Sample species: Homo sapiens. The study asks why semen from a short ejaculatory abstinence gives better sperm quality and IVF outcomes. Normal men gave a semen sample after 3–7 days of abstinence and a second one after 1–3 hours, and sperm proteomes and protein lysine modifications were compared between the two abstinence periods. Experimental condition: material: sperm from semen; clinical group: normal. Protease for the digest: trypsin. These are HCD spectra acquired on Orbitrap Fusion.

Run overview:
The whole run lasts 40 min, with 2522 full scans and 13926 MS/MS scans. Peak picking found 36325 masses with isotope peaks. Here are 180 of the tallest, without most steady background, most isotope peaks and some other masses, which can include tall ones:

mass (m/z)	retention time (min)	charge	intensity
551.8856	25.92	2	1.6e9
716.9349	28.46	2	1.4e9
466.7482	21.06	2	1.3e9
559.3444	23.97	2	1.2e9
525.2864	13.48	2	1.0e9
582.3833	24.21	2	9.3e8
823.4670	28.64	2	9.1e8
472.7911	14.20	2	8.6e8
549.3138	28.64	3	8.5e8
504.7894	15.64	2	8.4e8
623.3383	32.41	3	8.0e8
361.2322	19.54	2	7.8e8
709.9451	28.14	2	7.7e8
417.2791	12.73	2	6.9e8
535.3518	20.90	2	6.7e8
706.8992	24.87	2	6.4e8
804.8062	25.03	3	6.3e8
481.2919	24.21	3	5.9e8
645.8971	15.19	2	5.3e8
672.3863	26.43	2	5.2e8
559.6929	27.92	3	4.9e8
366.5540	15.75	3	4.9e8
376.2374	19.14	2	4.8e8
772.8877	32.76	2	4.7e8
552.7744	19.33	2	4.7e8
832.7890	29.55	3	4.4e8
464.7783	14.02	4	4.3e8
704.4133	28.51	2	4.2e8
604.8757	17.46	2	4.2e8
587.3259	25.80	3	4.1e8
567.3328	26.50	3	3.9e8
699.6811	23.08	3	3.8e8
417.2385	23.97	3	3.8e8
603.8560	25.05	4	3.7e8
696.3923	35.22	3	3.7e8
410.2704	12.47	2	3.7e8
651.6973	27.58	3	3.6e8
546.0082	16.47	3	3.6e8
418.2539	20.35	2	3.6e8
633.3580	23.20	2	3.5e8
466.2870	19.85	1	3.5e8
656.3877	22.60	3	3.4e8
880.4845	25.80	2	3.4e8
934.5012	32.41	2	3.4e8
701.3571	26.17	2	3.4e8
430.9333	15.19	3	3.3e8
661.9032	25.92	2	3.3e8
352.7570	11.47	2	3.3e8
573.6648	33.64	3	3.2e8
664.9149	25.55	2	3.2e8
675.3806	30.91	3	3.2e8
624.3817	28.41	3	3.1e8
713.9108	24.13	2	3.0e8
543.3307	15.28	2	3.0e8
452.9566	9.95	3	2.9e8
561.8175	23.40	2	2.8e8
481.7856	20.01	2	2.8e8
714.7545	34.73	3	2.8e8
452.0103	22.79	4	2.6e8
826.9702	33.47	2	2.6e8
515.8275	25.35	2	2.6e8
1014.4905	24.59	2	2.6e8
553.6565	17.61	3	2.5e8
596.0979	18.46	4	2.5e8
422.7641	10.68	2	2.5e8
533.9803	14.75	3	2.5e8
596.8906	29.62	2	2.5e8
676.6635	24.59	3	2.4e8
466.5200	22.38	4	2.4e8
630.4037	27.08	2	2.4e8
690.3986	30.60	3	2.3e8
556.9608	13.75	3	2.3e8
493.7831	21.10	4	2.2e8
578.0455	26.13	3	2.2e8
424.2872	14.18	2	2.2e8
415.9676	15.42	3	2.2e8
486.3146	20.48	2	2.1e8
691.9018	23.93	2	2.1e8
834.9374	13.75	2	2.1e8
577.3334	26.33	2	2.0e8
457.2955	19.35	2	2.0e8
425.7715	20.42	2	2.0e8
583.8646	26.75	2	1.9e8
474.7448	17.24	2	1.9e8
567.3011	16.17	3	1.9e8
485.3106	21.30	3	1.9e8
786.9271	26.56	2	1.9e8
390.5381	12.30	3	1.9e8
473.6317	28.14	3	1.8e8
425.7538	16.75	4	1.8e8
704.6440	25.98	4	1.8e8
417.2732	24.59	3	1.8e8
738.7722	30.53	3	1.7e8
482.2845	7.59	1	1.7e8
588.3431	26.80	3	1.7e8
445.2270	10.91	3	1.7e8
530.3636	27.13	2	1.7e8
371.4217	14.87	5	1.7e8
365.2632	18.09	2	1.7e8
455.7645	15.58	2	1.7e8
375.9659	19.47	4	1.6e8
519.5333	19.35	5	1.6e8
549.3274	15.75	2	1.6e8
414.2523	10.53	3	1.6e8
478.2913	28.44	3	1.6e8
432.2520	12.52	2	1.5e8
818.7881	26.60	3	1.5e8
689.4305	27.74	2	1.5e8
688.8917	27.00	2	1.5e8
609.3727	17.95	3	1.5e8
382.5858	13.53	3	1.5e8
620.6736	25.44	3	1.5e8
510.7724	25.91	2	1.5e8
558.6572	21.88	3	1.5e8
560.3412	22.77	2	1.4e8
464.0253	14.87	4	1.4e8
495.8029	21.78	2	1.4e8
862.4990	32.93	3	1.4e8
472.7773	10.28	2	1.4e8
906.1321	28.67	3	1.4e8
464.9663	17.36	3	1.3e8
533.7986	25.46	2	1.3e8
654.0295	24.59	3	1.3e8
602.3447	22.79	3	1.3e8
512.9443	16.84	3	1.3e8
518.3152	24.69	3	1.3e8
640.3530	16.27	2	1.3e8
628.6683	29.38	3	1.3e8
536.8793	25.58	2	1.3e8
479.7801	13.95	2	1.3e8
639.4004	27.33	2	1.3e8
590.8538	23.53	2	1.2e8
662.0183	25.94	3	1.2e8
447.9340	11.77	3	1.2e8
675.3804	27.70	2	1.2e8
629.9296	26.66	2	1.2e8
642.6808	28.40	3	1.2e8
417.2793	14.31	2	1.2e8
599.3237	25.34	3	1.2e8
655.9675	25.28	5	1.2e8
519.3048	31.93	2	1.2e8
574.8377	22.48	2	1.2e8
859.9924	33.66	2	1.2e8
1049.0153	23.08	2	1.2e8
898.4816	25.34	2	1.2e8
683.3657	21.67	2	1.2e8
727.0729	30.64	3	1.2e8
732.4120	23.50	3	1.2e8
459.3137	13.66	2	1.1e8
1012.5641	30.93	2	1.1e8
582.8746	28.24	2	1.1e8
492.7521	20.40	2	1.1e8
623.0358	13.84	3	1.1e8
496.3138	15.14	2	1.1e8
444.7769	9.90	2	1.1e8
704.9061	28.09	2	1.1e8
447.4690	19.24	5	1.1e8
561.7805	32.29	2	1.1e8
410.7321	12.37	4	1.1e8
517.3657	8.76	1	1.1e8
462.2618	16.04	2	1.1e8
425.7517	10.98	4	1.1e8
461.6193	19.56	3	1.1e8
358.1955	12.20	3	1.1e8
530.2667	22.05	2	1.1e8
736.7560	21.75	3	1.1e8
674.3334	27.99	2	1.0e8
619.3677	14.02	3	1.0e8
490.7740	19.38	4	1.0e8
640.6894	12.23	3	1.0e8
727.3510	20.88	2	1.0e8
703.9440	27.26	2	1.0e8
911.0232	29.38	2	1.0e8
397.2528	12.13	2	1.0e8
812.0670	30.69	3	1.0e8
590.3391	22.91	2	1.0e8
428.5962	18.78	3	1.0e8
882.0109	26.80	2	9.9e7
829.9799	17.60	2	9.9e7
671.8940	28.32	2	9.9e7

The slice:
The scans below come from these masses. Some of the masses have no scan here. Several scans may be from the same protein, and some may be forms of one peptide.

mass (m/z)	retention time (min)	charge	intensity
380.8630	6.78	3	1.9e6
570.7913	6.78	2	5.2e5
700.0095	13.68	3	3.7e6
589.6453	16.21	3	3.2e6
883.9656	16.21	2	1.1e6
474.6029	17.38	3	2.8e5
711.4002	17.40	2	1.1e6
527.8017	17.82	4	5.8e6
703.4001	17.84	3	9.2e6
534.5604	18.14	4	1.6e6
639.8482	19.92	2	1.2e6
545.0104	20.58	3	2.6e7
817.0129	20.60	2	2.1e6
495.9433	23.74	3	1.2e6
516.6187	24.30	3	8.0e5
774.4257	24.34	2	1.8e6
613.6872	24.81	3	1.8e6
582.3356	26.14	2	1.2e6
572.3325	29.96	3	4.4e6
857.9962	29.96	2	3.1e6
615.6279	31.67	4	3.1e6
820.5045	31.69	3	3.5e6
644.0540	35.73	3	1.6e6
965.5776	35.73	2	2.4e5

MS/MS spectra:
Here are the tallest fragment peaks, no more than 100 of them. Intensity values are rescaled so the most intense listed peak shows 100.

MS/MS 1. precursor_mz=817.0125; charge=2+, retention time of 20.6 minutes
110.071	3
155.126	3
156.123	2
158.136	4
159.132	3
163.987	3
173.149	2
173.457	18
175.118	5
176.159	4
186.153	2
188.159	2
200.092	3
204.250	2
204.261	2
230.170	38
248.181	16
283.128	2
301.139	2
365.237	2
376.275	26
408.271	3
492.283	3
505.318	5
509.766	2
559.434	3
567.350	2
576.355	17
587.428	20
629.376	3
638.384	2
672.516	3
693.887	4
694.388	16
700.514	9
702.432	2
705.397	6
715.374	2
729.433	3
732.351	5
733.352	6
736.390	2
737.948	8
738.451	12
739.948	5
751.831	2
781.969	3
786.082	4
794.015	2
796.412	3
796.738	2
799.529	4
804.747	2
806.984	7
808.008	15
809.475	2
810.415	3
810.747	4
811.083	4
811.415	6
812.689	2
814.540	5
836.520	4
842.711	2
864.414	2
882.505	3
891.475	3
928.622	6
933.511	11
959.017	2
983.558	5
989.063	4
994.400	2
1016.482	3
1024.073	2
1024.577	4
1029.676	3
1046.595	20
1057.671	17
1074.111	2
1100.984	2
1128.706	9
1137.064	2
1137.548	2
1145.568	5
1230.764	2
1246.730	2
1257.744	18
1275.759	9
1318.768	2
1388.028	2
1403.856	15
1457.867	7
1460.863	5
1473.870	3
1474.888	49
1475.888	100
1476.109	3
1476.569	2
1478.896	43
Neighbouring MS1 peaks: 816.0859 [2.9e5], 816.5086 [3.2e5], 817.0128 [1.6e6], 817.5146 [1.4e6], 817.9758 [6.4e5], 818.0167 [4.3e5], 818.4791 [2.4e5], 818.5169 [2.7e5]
Rank 1: [TMT6plex]-K[TMT6plex]IDLEAEK[TMT6plex]
Match confidence: firm
Close rivals: none
Ion assignments: 230.17 -> tag ion, 376.28 -> y(1), 505.32 -> y(2), 559.43 -> a(1), 576.36 -> y(3), 587.43 -> b(1), 629.38 -> b(7)++, 672.52 -> a(2), 700.51 -> b(2), 705.40 -> y(4), 808.01 -> precursor-H2O++, 928.62 -> b(4), 933.51 -> y(6), 1029.68 -> a(5), 1046.60 -> y(7), 1057.67 -> b(5), 1128.71 -> b(6), 1257.74 -> b(7)

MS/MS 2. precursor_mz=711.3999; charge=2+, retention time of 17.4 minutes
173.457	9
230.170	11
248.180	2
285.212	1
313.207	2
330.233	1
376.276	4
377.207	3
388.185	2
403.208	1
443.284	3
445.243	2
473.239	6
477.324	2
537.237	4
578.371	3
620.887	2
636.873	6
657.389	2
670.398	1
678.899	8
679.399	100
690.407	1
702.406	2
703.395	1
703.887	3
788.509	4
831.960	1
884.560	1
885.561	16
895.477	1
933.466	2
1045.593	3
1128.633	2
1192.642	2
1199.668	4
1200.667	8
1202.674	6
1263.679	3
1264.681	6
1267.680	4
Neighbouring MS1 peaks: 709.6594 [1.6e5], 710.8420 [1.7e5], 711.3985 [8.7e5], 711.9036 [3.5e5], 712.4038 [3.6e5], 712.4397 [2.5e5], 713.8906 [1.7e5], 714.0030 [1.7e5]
Rank 1: [TMT6plex]-M[Oxidation]C[Carbamidomethyl]PPLTTK[TMT6plex]
Match confidence: firm
Close rivals: none
Ion assignments: 230.17 -> tag ion, 376.28 -> y(1), 377.21 -> b(1), 443.28 -> y(6)++, 473.24 -> b(2)-CH4SO, 477.32 -> y(2), 537.24 -> b(2), 578.37 -> y(3), 679.40 -> precursor-CH4SO++, 788.51 -> y(5), 885.56 -> y(6), 1045.59 -> y(7)

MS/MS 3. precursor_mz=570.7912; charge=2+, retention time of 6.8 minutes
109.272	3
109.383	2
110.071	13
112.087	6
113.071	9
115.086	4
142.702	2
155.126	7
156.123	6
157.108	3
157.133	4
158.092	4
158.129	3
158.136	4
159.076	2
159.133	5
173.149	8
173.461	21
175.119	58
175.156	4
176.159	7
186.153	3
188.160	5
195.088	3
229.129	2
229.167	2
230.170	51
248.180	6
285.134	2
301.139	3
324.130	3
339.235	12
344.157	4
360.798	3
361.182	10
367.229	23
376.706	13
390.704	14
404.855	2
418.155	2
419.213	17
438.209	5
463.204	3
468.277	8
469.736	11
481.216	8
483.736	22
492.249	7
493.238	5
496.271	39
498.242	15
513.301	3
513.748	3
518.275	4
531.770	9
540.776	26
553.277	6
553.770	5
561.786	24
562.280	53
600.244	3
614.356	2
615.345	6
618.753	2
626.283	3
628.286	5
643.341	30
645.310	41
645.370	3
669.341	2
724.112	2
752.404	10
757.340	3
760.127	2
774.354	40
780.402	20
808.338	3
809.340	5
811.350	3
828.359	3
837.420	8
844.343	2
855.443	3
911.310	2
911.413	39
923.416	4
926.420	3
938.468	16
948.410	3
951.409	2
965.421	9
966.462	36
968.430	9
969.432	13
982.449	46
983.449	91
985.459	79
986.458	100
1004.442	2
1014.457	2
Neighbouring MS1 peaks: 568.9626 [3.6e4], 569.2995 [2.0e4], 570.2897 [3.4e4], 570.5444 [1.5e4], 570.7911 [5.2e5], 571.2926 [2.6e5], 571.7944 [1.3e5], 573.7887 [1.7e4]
Rank 1: [TMT6plex]-HEFHGER
Match confidence: firm
Close rivals: none
Ion assignments: 110.07 -> imm H, 112.09 -> imm R-NH3, 157.11 -> y(1)-H2O, 158.09 -> y(1)-NH3, 175.12 -> y(1), 195.09 -> int(HG), 230.17 -> tag ion, 285.13 -> int(FH), 324.13 -> int(HGE), 339.24 -> a(1), 344.16 -> y(3)-NH3, 361.18 -> y(3), 367.23 -> b(1), 390.70 -> b(4)++, 419.21 -> b(5)++, 468.28 -> a(2), 481.22 -> y(4)-NH3, 483.74 -> b(6)++, 496.27 -> b(2), 498.24 -> y(4), 561.79 -> precursor-H2O++, 562.28 -> precursor-NH3++, 615.35 -> a(3), 628.29 -> y(5)-NH3, 643.34 -> b(3), 645.31 -> y(5), 752.40 -> a(4), 774.35 -> y(6), 780.40 -> b(4), 837.42 -> b(5), 938.47 -> a(6), 966.46 -> b(6)

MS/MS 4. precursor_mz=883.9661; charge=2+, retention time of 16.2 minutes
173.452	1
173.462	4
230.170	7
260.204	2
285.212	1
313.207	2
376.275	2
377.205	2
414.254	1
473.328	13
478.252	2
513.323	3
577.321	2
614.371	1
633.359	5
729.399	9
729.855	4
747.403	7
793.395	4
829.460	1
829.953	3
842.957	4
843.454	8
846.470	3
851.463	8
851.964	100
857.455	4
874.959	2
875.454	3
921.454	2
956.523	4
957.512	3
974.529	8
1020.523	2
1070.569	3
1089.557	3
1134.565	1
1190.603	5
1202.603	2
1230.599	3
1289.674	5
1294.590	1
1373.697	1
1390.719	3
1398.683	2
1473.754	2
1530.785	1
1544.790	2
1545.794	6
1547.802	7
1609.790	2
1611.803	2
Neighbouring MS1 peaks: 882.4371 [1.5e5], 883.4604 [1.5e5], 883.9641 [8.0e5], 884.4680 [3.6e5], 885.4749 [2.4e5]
Rank 1: [TMT6plex]-M[Oxidation]TVTDQVNC[Carbamidomethyl]PK[TMT6plex]
Match confidence: firm
Close rivals: none
Ion assignments: 230.17 -> tag ion, 376.28 -> y(1), 377.21 -> b(1), 414.25 -> b(2)-CH4SO, 473.33 -> y(2), 478.25 -> b(2), 513.32 -> b(3)-CH4SO, 577.32 -> b(3), 614.37 -> b(4)-CH4SO, 633.36 -> y(3), 729.40 -> b(5)-CH4SO, 747.40 -> y(4), 793.40 -> b(5), 846.47 -> y(5), 851.96 -> precursor-CH4SO++, 857.46 -> b(6)-CH4SO, 874.96 -> precursor-H2O++, 875.45 -> precursor-NH3++, 921.45 -> b(6), 956.52 -> b(7)-CH4SO, 974.53 -> y(6), 1020.52 -> b(7), 1070.57 -> b(8)-CH4SO, 1089.56 -> y(7), 1134.57 -> b(8), 1190.60 -> y(8), 1230.60 -> b(9)-CH4SO, 1289.67 -> y(9), 1294.59 -> b(9), 1373.70 -> y(10)-NH3, 1390.72 -> y(10)

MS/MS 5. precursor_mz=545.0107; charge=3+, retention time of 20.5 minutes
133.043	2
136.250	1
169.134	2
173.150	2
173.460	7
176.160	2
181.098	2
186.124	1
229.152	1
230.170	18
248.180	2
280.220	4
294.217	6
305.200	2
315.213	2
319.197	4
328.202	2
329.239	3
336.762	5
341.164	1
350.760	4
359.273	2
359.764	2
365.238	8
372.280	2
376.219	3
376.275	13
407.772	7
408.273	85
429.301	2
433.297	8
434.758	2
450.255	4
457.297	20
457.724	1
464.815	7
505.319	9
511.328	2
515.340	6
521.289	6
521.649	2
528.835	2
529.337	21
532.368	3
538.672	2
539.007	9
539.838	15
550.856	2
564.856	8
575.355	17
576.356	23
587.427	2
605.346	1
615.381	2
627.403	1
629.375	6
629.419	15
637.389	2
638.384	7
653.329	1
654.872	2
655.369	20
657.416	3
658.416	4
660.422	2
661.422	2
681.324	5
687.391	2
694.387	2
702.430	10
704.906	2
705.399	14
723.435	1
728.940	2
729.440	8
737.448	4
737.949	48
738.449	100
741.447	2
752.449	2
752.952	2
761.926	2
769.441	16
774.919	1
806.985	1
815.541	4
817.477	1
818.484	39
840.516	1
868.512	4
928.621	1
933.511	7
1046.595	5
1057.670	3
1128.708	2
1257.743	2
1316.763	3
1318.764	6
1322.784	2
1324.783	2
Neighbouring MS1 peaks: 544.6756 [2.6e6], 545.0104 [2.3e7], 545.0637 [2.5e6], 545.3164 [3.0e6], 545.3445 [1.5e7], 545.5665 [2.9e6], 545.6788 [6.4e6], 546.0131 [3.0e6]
Same neutral mass as scan 1, at another charge and at about the same time. Recurring here: that scan's b(7), b(7)++, y(1), y(2), y(3), y(4), y(6) and y(7).
Rank 1: [TMT6plex]-K[TMT6plex]IDLEAEK[TMT6plex]
Match confidence: firm
Close rivals: none
Ion assignments: 230.17 -> tag ion, 294.22 -> b(1)++, 350.76 -> b(2)++, 376.28 -> y(1), 408.27 -> b(3)++, 464.82 -> b(4)++, 505.32 -> y(2), 529.34 -> b(5)++, 539.01 -> precursor-H2O+++, 564.86 -> b(6)++, 576.36 -> y(3), 587.43 -> b(1), 629.38 -> b(7)++, 687.39 -> y(4)-H2O, 705.40 -> y(4), 815.54 -> b(3), 818.48 -> y(5), 928.62 -> b(4), 933.51 -> y(6), 1046.60 -> y(7), 1057.67 -> b(5), 1128.71 -> b(6), 1257.74 -> b(7)

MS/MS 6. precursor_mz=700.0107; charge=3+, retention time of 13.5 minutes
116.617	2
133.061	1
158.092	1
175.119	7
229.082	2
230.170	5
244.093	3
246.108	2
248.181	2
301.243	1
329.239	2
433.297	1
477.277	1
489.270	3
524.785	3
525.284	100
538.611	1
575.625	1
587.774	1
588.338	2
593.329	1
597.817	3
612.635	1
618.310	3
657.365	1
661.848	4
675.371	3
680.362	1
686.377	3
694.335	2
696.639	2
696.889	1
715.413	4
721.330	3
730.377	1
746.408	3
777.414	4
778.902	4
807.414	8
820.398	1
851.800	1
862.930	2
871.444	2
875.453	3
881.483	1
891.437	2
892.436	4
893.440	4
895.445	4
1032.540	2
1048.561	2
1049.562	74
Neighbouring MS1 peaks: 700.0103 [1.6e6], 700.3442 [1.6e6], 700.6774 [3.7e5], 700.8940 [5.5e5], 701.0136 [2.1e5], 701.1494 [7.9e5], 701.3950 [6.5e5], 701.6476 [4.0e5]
Rank 1: [Acetyl]-ADQQGPHQNRFPSC[Carbamidomethyl]GK[TMT6plex]
Match confidence: good
Close rivals: none
Ion assignments: 229.08 -> b(2), 230.17 -> tag ion, 433.30 -> y(2), 587.77 -> b(10)++, 593.33 -> y(3), 597.82 -> y(8)++, 661.85 -> y(9)++, 680.36 -> y(4), 694.34 -> precursor-NH3+++, 730.38 -> y(10)++, 777.41 -> y(5), 778.90 -> y(11)++, 807.41 -> y(12)++, 862.93 -> y(13)-NH3++, 871.44 -> y(13)++

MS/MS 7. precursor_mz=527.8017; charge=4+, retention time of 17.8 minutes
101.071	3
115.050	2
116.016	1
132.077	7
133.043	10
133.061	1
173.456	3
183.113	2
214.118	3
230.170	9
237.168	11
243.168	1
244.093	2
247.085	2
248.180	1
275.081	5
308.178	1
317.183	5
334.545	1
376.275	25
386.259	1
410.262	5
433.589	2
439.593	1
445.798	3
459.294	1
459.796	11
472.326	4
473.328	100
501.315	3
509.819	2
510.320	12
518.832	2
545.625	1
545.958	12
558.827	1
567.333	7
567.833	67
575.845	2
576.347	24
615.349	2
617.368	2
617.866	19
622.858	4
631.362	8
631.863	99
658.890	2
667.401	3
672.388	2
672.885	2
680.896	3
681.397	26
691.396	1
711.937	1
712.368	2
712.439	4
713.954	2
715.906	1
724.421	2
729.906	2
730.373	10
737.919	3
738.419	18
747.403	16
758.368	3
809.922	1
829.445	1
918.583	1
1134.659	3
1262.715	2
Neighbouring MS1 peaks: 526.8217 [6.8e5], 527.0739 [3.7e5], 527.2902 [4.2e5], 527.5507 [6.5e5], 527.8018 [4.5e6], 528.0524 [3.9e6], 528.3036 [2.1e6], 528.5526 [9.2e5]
Compared with scan 4, this peptide measures about 341.26 Da heavier. Shared peaks include scan 4's y(1), y(2) and y(4). Shifted by that mass: that scan's b(3) to 918.58 (b(4) here), b(5) to 1134.66 (b(6) here), b(6) to 1262.72 (b(7) here).
Rank 1: [TMT6plex]-K[TMT6plex]MTVTDQVNC[Carbamidomethyl]PK[TMT6plex]
Match confidence: firm
Close rivals: none
Ion assignments: 101.07 -> imm Q, 133.04 -> imm C(cam), 214.12 -> int(VN), 230.17 -> tag ion, 237.17 -> y(2)++, 244.09 -> int(DQ), 247.09 -> int(NC[Carbamidomethyl]-CO), 275.08 -> int(NC[Carbamidomethyl]), 317.18 -> y(3)++, 376.28 -> y(1), 410.26 -> b(3)++, 459.80 -> b(4)++, 473.33 -> y(2), 501.32 -> b(5)-H2O++, 510.32 -> b(5)++, 558.83 -> b(6)-H2O++, 567.83 -> b(6)++, 615.35 -> y(3)-H2O, 622.86 -> b(7)-H2O++, 631.86 -> b(7)++, 672.39 -> b(8)-H2O++, 672.89 -> b(8)-NH3++, 681.40 -> b(8)++, 729.91 -> b(9)-NH3++, 730.37 -> y(4)-NH3, 738.42 -> b(9)++, 747.40 -> y(4), 809.92 -> b(10)-NH3++, 829.45 -> y(5)-NH3, 918.58 -> b(4), 1134.66 -> b(6), 1262.72 -> b(7)

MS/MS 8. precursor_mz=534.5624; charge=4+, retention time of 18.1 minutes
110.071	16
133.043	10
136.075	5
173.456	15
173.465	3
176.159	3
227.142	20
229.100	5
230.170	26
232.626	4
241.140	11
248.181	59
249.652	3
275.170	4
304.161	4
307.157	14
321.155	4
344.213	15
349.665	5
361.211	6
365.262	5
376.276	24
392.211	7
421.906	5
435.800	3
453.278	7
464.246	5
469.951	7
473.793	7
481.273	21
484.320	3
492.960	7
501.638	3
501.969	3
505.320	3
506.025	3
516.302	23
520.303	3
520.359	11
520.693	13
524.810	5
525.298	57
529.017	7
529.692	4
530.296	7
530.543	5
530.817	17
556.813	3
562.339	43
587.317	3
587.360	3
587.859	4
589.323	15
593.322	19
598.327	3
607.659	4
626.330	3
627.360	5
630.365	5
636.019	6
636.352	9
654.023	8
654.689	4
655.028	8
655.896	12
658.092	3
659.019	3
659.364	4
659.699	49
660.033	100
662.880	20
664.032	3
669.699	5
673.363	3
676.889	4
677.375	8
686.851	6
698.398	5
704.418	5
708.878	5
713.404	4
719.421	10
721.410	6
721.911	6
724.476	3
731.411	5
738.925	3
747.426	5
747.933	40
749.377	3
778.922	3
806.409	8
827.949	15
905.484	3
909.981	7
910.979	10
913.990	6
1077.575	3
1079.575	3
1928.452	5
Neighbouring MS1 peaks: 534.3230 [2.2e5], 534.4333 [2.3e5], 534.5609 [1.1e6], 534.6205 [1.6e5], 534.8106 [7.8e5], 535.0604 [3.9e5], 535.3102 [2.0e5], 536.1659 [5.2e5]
Rank 1: [TMT6plex]-MIDK[TMT6plex]NLREDGEK[TMT6plex]
Match confidence: good
Close rivals: none
Ion assignments: 230.17 -> tag ion, 361.21 -> b(1), 376.28 -> y(1), 473.79 -> b(4)++, 505.32 -> y(2), 516.30 -> y(9)+++, 525.30 -> b(9)+++, 530.30 -> precursor-NH3++++, 530.54 -> precursor-NH3++++ iso1, 530.82 -> b(5)++, 562.34 -> y(3), 587.32 -> b(11)+++, 587.36 -> b(6)++, 587.86 -> b(6)++ iso1, 589.32 -> b(3), 659.36 -> y(4)-H2O, 677.38 -> y(4), 721.41 -> b(8)-NH3++, 721.91 -> b(8)-NH3++ iso1, 778.92 -> b(9)-NH3++, 806.41 -> y(5)

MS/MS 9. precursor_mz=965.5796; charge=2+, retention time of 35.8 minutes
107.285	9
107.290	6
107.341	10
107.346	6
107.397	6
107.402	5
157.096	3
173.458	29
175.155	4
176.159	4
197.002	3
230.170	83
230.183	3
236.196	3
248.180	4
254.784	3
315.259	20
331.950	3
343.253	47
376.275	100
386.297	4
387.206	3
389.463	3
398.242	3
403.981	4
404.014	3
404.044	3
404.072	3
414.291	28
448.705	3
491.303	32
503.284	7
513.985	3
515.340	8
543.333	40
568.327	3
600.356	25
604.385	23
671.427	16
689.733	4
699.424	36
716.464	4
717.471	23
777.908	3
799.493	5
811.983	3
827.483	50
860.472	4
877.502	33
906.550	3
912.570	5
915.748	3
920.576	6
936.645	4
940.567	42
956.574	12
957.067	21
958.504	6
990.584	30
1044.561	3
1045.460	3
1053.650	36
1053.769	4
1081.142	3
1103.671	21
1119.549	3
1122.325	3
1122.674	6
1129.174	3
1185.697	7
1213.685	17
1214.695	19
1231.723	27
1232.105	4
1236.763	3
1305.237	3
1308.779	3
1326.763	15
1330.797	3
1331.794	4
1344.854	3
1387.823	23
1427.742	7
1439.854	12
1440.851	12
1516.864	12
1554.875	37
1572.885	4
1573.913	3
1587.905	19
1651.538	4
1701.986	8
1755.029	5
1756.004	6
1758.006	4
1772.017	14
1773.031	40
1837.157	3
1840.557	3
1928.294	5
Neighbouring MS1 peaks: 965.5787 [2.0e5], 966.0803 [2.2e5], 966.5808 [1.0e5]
Rank 1: [TMT6plex]-LAEGVQLLC[Carbamidomethyl]LIDK[TMT6plex]
Match confidence: firm
Close rivals: none
Ion assignments: 157.10 -> int(GV), 230.17 -> tag ion, 315.26 -> a(1), 343.25 -> b(1), 376.28 -> y(1), 386.30 -> a(2), 387.21 -> int(LLC[Carbamidomethyl]), 398.24 -> int(GVQL), 414.29 -> b(2), 491.30 -> y(2), 515.34 -> a(3), 543.33 -> b(3), 600.36 -> b(4), 604.39 -> y(3), 671.43 -> a(5), 699.42 -> b(5), 717.47 -> y(4), 799.49 -> a(6), 827.48 -> b(6), 860.47 -> y(5)-NH3, 877.50 -> y(5), 912.57 -> a(7), 940.57 -> b(7), 956.57 -> precursor-H2O++, 957.07 -> precursor-NH3++, 990.58 -> y(6), 1053.65 -> b(8), 1103.67 -> y(7), 1213.69 -> b(9), 1214.70 -> y(8)-NH3, 1231.72 -> y(8), 1326.76 -> b(10), 1330.80 -> y(9), 1331.79 -> y(9) iso1, 1387.82 -> y(10), 1439.85 -> b(11), 1440.85 -> b(11) iso1, 1516.86 -> y(11), 1554.88 -> b(12), 1587.91 -> y(12)

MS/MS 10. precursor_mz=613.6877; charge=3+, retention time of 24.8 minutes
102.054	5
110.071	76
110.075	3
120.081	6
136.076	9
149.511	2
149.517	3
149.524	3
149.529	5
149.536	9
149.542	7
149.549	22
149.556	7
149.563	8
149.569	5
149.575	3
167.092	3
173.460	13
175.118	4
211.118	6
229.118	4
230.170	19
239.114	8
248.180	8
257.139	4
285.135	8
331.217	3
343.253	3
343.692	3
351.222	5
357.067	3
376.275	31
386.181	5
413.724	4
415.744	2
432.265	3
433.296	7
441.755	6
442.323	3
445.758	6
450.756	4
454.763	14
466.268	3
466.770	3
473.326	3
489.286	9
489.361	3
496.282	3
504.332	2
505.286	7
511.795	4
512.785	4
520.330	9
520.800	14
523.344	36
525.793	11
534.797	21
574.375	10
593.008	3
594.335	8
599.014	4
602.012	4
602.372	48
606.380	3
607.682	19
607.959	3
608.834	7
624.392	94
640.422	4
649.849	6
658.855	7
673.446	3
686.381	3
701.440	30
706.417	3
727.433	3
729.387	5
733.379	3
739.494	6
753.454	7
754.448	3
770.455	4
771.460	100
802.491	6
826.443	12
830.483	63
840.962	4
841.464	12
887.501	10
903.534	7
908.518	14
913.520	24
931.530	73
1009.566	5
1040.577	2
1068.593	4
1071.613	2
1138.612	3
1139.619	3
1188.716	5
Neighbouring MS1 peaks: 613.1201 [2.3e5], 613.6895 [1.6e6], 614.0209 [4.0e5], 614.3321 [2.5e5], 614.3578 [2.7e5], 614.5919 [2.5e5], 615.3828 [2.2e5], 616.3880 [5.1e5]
Rank 1: [TMT6plex]-TTGIVETHFTFK[TMT6plex]
Match confidence: firm
Close rivals: none
Ion assignments: 102.05 -> imm E, 110.07 -> imm H, 120.08 -> imm F, 211.12 -> int(TH-CO), 229.12 -> int(VE), 230.17 -> tag ion, 239.11 -> int(TH), 257.14 -> int(HF-CO), 285.14 -> int(HF), 331.22 -> b(1), 376.28 -> y(1), 386.18 -> int(THF), 432.27 -> b(2), 445.76 -> y(5)-H2O++, 454.76 -> y(5)++, 489.29 -> b(3), 496.28 -> y(6)-H2O++, 505.29 -> y(6)++, 523.34 -> y(2), 525.79 -> b(8)-H2O++, 534.80 -> b(8)++, 574.38 -> a(4), 602.37 -> b(4), 606.38 -> y(3)-H2O, 607.68 -> precursor-H2O+++, 624.39 -> y(3), 649.85 -> b(10)-H2O++, 658.86 -> b(10)++, 673.45 -> a(5), 701.44 -> b(5), 753.45 -> y(4)-H2O, 771.46 -> y(4), 802.49 -> a(6), 830.48 -> b(6), 903.53 -> a(7), 908.52 -> y(5), 913.52 -> b(7)-H2O, 931.53 -> b(7), 1009.57 -> y(6), 1068.59 -> b(8), 1138.61 -> y(7), 1139.62 -> y(7) iso1

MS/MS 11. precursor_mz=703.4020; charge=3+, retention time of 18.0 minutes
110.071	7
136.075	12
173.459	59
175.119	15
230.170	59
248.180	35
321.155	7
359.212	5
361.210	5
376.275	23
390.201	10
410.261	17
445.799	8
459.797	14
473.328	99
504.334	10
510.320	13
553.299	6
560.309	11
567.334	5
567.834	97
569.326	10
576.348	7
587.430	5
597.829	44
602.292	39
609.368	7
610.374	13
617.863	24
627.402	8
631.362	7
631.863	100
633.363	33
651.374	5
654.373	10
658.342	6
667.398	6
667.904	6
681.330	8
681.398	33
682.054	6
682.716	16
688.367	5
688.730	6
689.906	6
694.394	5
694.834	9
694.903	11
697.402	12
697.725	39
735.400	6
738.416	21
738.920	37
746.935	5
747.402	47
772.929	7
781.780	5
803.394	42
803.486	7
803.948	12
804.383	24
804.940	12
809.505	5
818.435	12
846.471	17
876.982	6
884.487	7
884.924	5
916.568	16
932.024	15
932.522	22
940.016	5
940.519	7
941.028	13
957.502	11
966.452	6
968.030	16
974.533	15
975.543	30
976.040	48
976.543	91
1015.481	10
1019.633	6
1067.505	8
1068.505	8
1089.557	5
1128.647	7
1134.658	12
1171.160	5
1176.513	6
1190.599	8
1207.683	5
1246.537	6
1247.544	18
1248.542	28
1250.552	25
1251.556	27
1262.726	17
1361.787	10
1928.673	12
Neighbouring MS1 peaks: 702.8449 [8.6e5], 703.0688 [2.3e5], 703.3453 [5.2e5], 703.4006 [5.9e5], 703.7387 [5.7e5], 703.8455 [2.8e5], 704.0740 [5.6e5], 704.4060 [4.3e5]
Same neutral mass as scan 7, in a different charge state and at about the same time. Shared peaks include scan 7's b(6)++, b(7), b(7)++, b(8)++, b(9)++, y(1), y(2) and y(4).
Rank 1: [TMT6plex]-K[TMT6plex]MTVTDQVNC[Carbamidomethyl]PK[TMT6plex]
Match confidence: firm
Close rivals: none
Ion assignments: 230.17 -> tag ion, 376.28 -> y(1), 410.26 -> b(3)++, 459.80 -> b(4)++, 473.33 -> y(2), 510.32 -> b(5)++, 567.83 -> b(6)++, 587.43 -> b(1), 631.86 -> b(7)++, 633.36 -> y(3), 681.40 -> b(8)++, 697.40 -> precursor-H2O+++, 697.73 -> precursor-NH3+++, 738.42 -> b(9)++, 738.92 -> b(9)++ iso1, 747.40 -> y(4), 818.44 -> b(10)++, 846.47 -> y(5), 957.50 -> y(6)-NH3, 974.53 -> y(6), 1019.63 -> b(5), 1089.56 -> y(7), 1134.66 -> b(6), 1190.60 -> y(8), 1262.73 -> b(7), 1361.79 -> b(8)
Looks chimeric with: [TMT6plex]-C[Carbamidomethyl]AVQDYTYR, charge 2, m/z 702.84; its peaks: 175.12 -> y(1), 560.31 -> b(3), 602.29 -> y(4), 688.37 -> b(4), 803.39 -> b(5), 966.45 -> b(6), 1015.48 -> y(8), 1067.51 -> b(7)

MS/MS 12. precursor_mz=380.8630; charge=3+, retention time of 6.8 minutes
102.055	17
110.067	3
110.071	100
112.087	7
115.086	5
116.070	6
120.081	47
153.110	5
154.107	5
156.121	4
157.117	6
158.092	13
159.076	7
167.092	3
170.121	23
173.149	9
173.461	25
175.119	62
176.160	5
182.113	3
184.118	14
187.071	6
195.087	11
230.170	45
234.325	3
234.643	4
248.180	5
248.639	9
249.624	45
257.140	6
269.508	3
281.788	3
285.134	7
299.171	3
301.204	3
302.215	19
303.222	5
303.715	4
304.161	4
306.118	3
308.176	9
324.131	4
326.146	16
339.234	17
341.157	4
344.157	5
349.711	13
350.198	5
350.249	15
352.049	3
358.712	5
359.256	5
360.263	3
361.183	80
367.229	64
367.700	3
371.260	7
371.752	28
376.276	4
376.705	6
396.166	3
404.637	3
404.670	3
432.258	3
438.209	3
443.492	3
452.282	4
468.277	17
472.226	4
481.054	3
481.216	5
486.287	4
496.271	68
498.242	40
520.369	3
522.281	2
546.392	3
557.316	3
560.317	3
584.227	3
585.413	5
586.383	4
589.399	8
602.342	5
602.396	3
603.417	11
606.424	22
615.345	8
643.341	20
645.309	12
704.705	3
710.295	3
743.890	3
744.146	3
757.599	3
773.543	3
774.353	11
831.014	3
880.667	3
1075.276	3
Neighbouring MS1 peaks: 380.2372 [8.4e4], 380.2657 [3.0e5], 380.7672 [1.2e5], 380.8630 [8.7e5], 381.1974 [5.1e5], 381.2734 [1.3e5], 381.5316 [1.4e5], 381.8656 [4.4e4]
Same neutral mass as scan 3, at another charge and at about the same time. Shared peaks include that scan's b(1), b(2), b(3), y(1), y(3), y(4), y(5) and y(6).
Rank 1: [TMT6plex]-HEFHGER
Match confidence: firm
Close rivals: none
Ion assignments: 102.06 -> imm E, 110.07 -> imm H, 112.09 -> imm R-NH3, 120.08 -> imm F, 158.09 -> y(1)-NH3, 159.08 -> int(GE-CO), 167.09 -> int(HG-CO), 175.12 -> y(1), 184.12 -> b(1)++, 187.07 -> int(GE), 195.09 -> int(HG), 230.17 -> tag ion, 248.64 -> b(2)++, 249.62 -> y(4)++, 257.14 -> int(FH-CO), 285.13 -> int(FH), 304.16 -> y(2), 306.12 -> int(HGE-H2O), 324.13 -> int(HGE), 339.23 -> a(1), 344.16 -> y(3)-NH3, 361.18 -> y(3), 367.23 -> b(1), 468.28 -> a(2), 481.22 -> y(4)-NH3, 496.27 -> b(2), 498.24 -> y(4), 615.35 -> a(3), 643.34 -> b(3), 645.31 -> y(5), 774.35 -> y(6)

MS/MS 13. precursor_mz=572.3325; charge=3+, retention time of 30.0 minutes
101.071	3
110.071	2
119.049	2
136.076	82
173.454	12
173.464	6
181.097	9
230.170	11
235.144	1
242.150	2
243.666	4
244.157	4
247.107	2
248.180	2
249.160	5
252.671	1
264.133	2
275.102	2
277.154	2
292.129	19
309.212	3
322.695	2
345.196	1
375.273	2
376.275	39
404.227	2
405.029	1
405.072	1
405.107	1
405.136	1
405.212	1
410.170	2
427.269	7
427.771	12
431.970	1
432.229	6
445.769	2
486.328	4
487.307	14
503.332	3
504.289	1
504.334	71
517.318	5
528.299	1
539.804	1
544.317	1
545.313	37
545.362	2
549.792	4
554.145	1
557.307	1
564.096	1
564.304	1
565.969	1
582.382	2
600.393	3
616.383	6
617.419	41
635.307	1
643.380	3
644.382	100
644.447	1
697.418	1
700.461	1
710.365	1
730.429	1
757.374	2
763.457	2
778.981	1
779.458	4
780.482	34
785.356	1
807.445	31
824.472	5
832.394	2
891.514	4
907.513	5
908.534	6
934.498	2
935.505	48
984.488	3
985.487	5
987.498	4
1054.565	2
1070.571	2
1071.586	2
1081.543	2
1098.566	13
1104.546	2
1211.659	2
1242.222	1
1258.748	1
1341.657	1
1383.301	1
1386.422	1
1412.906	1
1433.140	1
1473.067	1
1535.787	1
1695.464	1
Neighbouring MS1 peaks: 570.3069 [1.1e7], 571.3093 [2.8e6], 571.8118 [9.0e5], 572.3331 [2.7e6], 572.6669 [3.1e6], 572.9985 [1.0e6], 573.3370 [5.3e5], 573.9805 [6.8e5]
Rank 1: [TMT6plex]-DSLVYQYLQK[TMT6plex]
Match confidence: firm
Close rivals: none
Ion assignments: 101.07 -> imm Q, 136.08 -> imm Y, 230.17 -> tag ion, 242.15 -> int(LQ), 244.16 -> y(2)-NH3++, 249.16 -> int(YL-CO), 252.67 -> y(2)++, 264.13 -> int(YQ-CO), 277.15 -> int(YL), 292.13 -> int(YQ), 309.21 -> y(3)++, 345.20 -> b(1), 376.28 -> y(1), 405.21 -> int(QYL), 432.23 -> b(2), 487.31 -> y(2)-NH3, 504.33 -> y(2), 517.32 -> a(3), 545.31 -> b(3), 600.39 -> y(3)-NH3, 616.38 -> a(4), 617.42 -> y(3), 644.38 -> b(4), 763.46 -> y(4)-NH3, 780.48 -> y(4), 807.45 -> b(5), 891.51 -> y(5)-NH3, 907.51 -> a(6), 908.53 -> y(5), 935.51 -> b(6), 1070.57 -> a(7), 1081.54 -> b(7)-NH3, 1098.57 -> b(7), 1211.66 -> b(8)

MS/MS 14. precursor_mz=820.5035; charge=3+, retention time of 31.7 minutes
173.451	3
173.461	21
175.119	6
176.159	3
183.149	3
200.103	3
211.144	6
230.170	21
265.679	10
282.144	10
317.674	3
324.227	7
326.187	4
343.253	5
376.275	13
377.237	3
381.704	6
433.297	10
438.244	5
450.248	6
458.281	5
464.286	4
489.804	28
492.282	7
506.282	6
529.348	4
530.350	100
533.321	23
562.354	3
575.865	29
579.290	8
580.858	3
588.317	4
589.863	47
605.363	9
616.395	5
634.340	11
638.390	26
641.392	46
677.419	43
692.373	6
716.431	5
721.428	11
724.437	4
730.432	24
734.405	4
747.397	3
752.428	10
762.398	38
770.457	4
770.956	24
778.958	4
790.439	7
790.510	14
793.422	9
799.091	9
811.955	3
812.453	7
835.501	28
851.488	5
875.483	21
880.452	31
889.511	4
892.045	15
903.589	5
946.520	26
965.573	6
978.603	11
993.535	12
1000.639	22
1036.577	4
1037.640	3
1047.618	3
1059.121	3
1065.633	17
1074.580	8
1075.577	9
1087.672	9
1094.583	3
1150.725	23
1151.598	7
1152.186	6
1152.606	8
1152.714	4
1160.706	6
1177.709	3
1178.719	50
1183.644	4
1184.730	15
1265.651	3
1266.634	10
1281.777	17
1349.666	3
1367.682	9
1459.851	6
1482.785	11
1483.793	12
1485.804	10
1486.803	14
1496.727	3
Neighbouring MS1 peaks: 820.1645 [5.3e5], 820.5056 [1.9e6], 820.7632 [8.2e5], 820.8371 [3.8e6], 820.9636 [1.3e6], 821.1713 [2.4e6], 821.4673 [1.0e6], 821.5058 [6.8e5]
Rank 1: [TMT6plex]-LYK[TMT6plex]DSLPPSPLLFPGK[TMT6plex]
Match confidence: firm
Close rivals: none
Ion assignments: 183.15 -> int(LP-CO), 211.14 -> int(LP), 230.17 -> tag ion, 265.68 -> y(3)++, 282.14 -> int(PPS), 324.23 -> int(PLL), 343.25 -> b(1), 376.28 -> y(1), 433.30 -> y(2), 489.80 -> b(4)++, 492.28 -> int(PPSPL), 530.35 -> y(3), 533.32 -> b(5)++, 580.86 -> b(6)-H2O++, 589.86 -> b(6)++, 605.36 -> int(PPSPLL), 638.39 -> b(7)++, 641.39 -> y(10)++, 677.42 -> y(4), 721.43 -> b(9)-H2O++, 730.43 -> b(9)++, 778.96 -> b(10)++, 835.50 -> b(11)++, 892.05 -> b(12)++, 903.59 -> y(6), 965.57 -> b(13)++, 978.60 -> b(4), 1000.64 -> y(7), 1037.64 -> a(5), 1047.62 -> b(5)-H2O, 1059.12 -> y(15)++, 1065.63 -> b(5), 1087.67 -> y(8), 1150.73 -> a(6), 1160.71 -> b(6)-H2O, 1178.72 -> b(6), 1184.73 -> y(9), 1281.78 -> y(10), 1459.85 -> b(9)

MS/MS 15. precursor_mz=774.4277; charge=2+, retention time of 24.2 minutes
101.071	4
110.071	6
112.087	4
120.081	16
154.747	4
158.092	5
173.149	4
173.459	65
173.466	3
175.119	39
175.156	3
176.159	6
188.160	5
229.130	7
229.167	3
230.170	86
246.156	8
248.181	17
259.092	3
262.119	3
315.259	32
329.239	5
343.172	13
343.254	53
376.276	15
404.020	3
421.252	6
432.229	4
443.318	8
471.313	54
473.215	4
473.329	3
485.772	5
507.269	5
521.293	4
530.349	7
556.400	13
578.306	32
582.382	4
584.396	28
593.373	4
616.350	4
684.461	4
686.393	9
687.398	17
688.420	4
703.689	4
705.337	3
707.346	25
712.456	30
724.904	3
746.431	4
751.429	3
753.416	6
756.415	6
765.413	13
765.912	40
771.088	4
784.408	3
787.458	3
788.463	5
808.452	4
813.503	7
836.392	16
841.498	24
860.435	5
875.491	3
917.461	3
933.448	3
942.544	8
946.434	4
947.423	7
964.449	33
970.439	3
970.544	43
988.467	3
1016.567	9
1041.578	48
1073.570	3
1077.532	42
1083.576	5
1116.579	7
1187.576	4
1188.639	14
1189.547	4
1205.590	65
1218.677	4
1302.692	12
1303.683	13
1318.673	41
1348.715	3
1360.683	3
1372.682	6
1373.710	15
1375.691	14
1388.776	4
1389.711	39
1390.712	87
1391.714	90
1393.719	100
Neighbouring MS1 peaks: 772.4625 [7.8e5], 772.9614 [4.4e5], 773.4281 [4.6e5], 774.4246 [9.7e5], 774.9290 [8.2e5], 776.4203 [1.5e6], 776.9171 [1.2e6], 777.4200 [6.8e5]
Rank 1: [TMT6plex]-LQIQEEAFNAR
Match confidence: firm
Close rivals: none
Ion assignments: 101.07 -> imm Q, 112.09 -> imm R-NH3, 120.08 -> imm F, 158.09 -> y(1)-NH3, 175.12 -> y(1), 229.13 -> y(2)-NH3, 230.17 -> tag ion, 246.16 -> y(2), 259.09 -> int(EE), 262.12 -> int(FN), 315.26 -> a(1), 343.17 -> y(3)-NH3, 343.25 -> b(1), 443.32 -> a(2), 471.31 -> b(2), 507.27 -> y(4), 556.40 -> a(3), 578.31 -> y(5), 584.40 -> b(3), 684.46 -> a(4), 707.35 -> y(6), 712.46 -> b(4), 765.41 -> precursor-H2O++, 765.91 -> precursor-NH3++, 813.50 -> a(5), 836.39 -> y(7), 841.50 -> b(5), 942.54 -> a(6), 946.43 -> y(8)-H2O, 947.42 -> y(8)-NH3, 964.45 -> y(8), 970.54 -> b(6), 1041.58 -> b(7), 1077.53 -> y(9), 1187.58 -> y(10)-H2O, 1188.64 -> b(8), 1205.59 -> y(10), 1302.69 -> b(9)

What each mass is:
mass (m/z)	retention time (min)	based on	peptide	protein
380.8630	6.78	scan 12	[TMT6plex]-HEFHGER	SEPTIN10
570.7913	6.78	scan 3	[TMT6plex]-HEFHGER	SEPTIN10
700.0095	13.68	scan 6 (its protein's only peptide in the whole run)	[Acetyl]-ADQQGPHQNRFPSC[Carbamidomethyl]GK[TMT6plex]	ODF2 (rests on one peptide)
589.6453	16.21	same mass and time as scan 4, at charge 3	[TMT6plex]-M[Oxidation]TVTDQVNC[Carbamidomethyl]PK[TMT6plex]	APOD
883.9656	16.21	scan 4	[TMT6plex]-M[Oxidation]TVTDQVNC[Carbamidomethyl]PK[TMT6plex]	APOD
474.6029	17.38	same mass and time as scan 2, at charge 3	[TMT6plex]-M[Oxidation]C[Carbamidomethyl]PPLTTK[TMT6plex]	WDR11
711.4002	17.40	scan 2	[TMT6plex]-M[Oxidation]C[Carbamidomethyl]PPLTTK[TMT6plex]	WDR11
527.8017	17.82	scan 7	[TMT6plex]-K[TMT6plex]MTVTDQVNC[Carbamidomethyl]PK[TMT6plex]	APOD
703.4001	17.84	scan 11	[TMT6plex]-K[TMT6plex]MTVTDQVNC[Carbamidomethyl]PK[TMT6plex]	APOD
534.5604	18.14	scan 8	[TMT6plex]-MIDK[TMT6plex]NLREDGEK[TMT6plex]	GNAI2
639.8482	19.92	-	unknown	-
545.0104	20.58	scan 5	[TMT6plex]-K[TMT6plex]IDLEAEK[TMT6plex]	NHLRC2
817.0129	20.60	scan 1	[TMT6plex]-K[TMT6plex]IDLEAEK[TMT6plex]	NHLRC2
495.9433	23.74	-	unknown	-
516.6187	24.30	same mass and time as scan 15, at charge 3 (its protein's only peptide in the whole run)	[TMT6plex]-LQIQEEAFNAR	CABCOCO1 (rests on one peptide)
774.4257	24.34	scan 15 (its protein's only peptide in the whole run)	[TMT6plex]-LQIQEEAFNAR	CABCOCO1 (rests on one peptide)
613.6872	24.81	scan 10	[TMT6plex]-TTGIVETHFTFK[TMT6plex]	GNAI2 (or a close relative)
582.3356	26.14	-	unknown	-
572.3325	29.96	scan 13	[TMT6plex]-DSLVYQYLQK[TMT6plex]	NHLRC2
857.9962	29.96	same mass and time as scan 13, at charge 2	[TMT6plex]-DSLVYQYLQK[TMT6plex]	NHLRC2
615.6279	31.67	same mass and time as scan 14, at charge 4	[TMT6plex]-LYK[TMT6plex]DSLPPSPLLFPGK[TMT6plex]	NHLRC2
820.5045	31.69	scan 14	[TMT6plex]-LYK[TMT6plex]DSLPPSPLLFPGK[TMT6plex]	NHLRC2
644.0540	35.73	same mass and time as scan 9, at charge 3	[TMT6plex]-LAEGVQLLC[Carbamidomethyl]LIDK[TMT6plex]	WDR11
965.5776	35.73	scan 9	[TMT6plex]-LAEGVQLLC[Carbamidomethyl]LIDK[TMT6plex]	WDR11

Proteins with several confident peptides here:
- Scans 1, 5, 13 and 14: 3 peptides of NHL repeat-containing protein 2 (NHLRC2, Q8NBF2). These scans cover residues 35-44, 213-228 and 303-310 of its 726 residues.
- Scans 2 and 9: 2 peptides of WD repeat-containing protein 11 (WDR11, Q9BZH6). These scans cover residues 472-479 and 1063-1075 of its 1224 residues.
- Scans 4, 7 and 11: 2 peptides of Apolipoprotein D (APOD, P05090). These scans cover residues 176-187 of its 189 residues.
- Scans 8 and 10: 2 peptides of Guanine nucleotide-binding protein G(i) subunit alpha-2 (GNAI2, P04899). These scans cover residues 18-29 and 182-193 of its 355 residues. 1 of the peptides could also come from a close relative.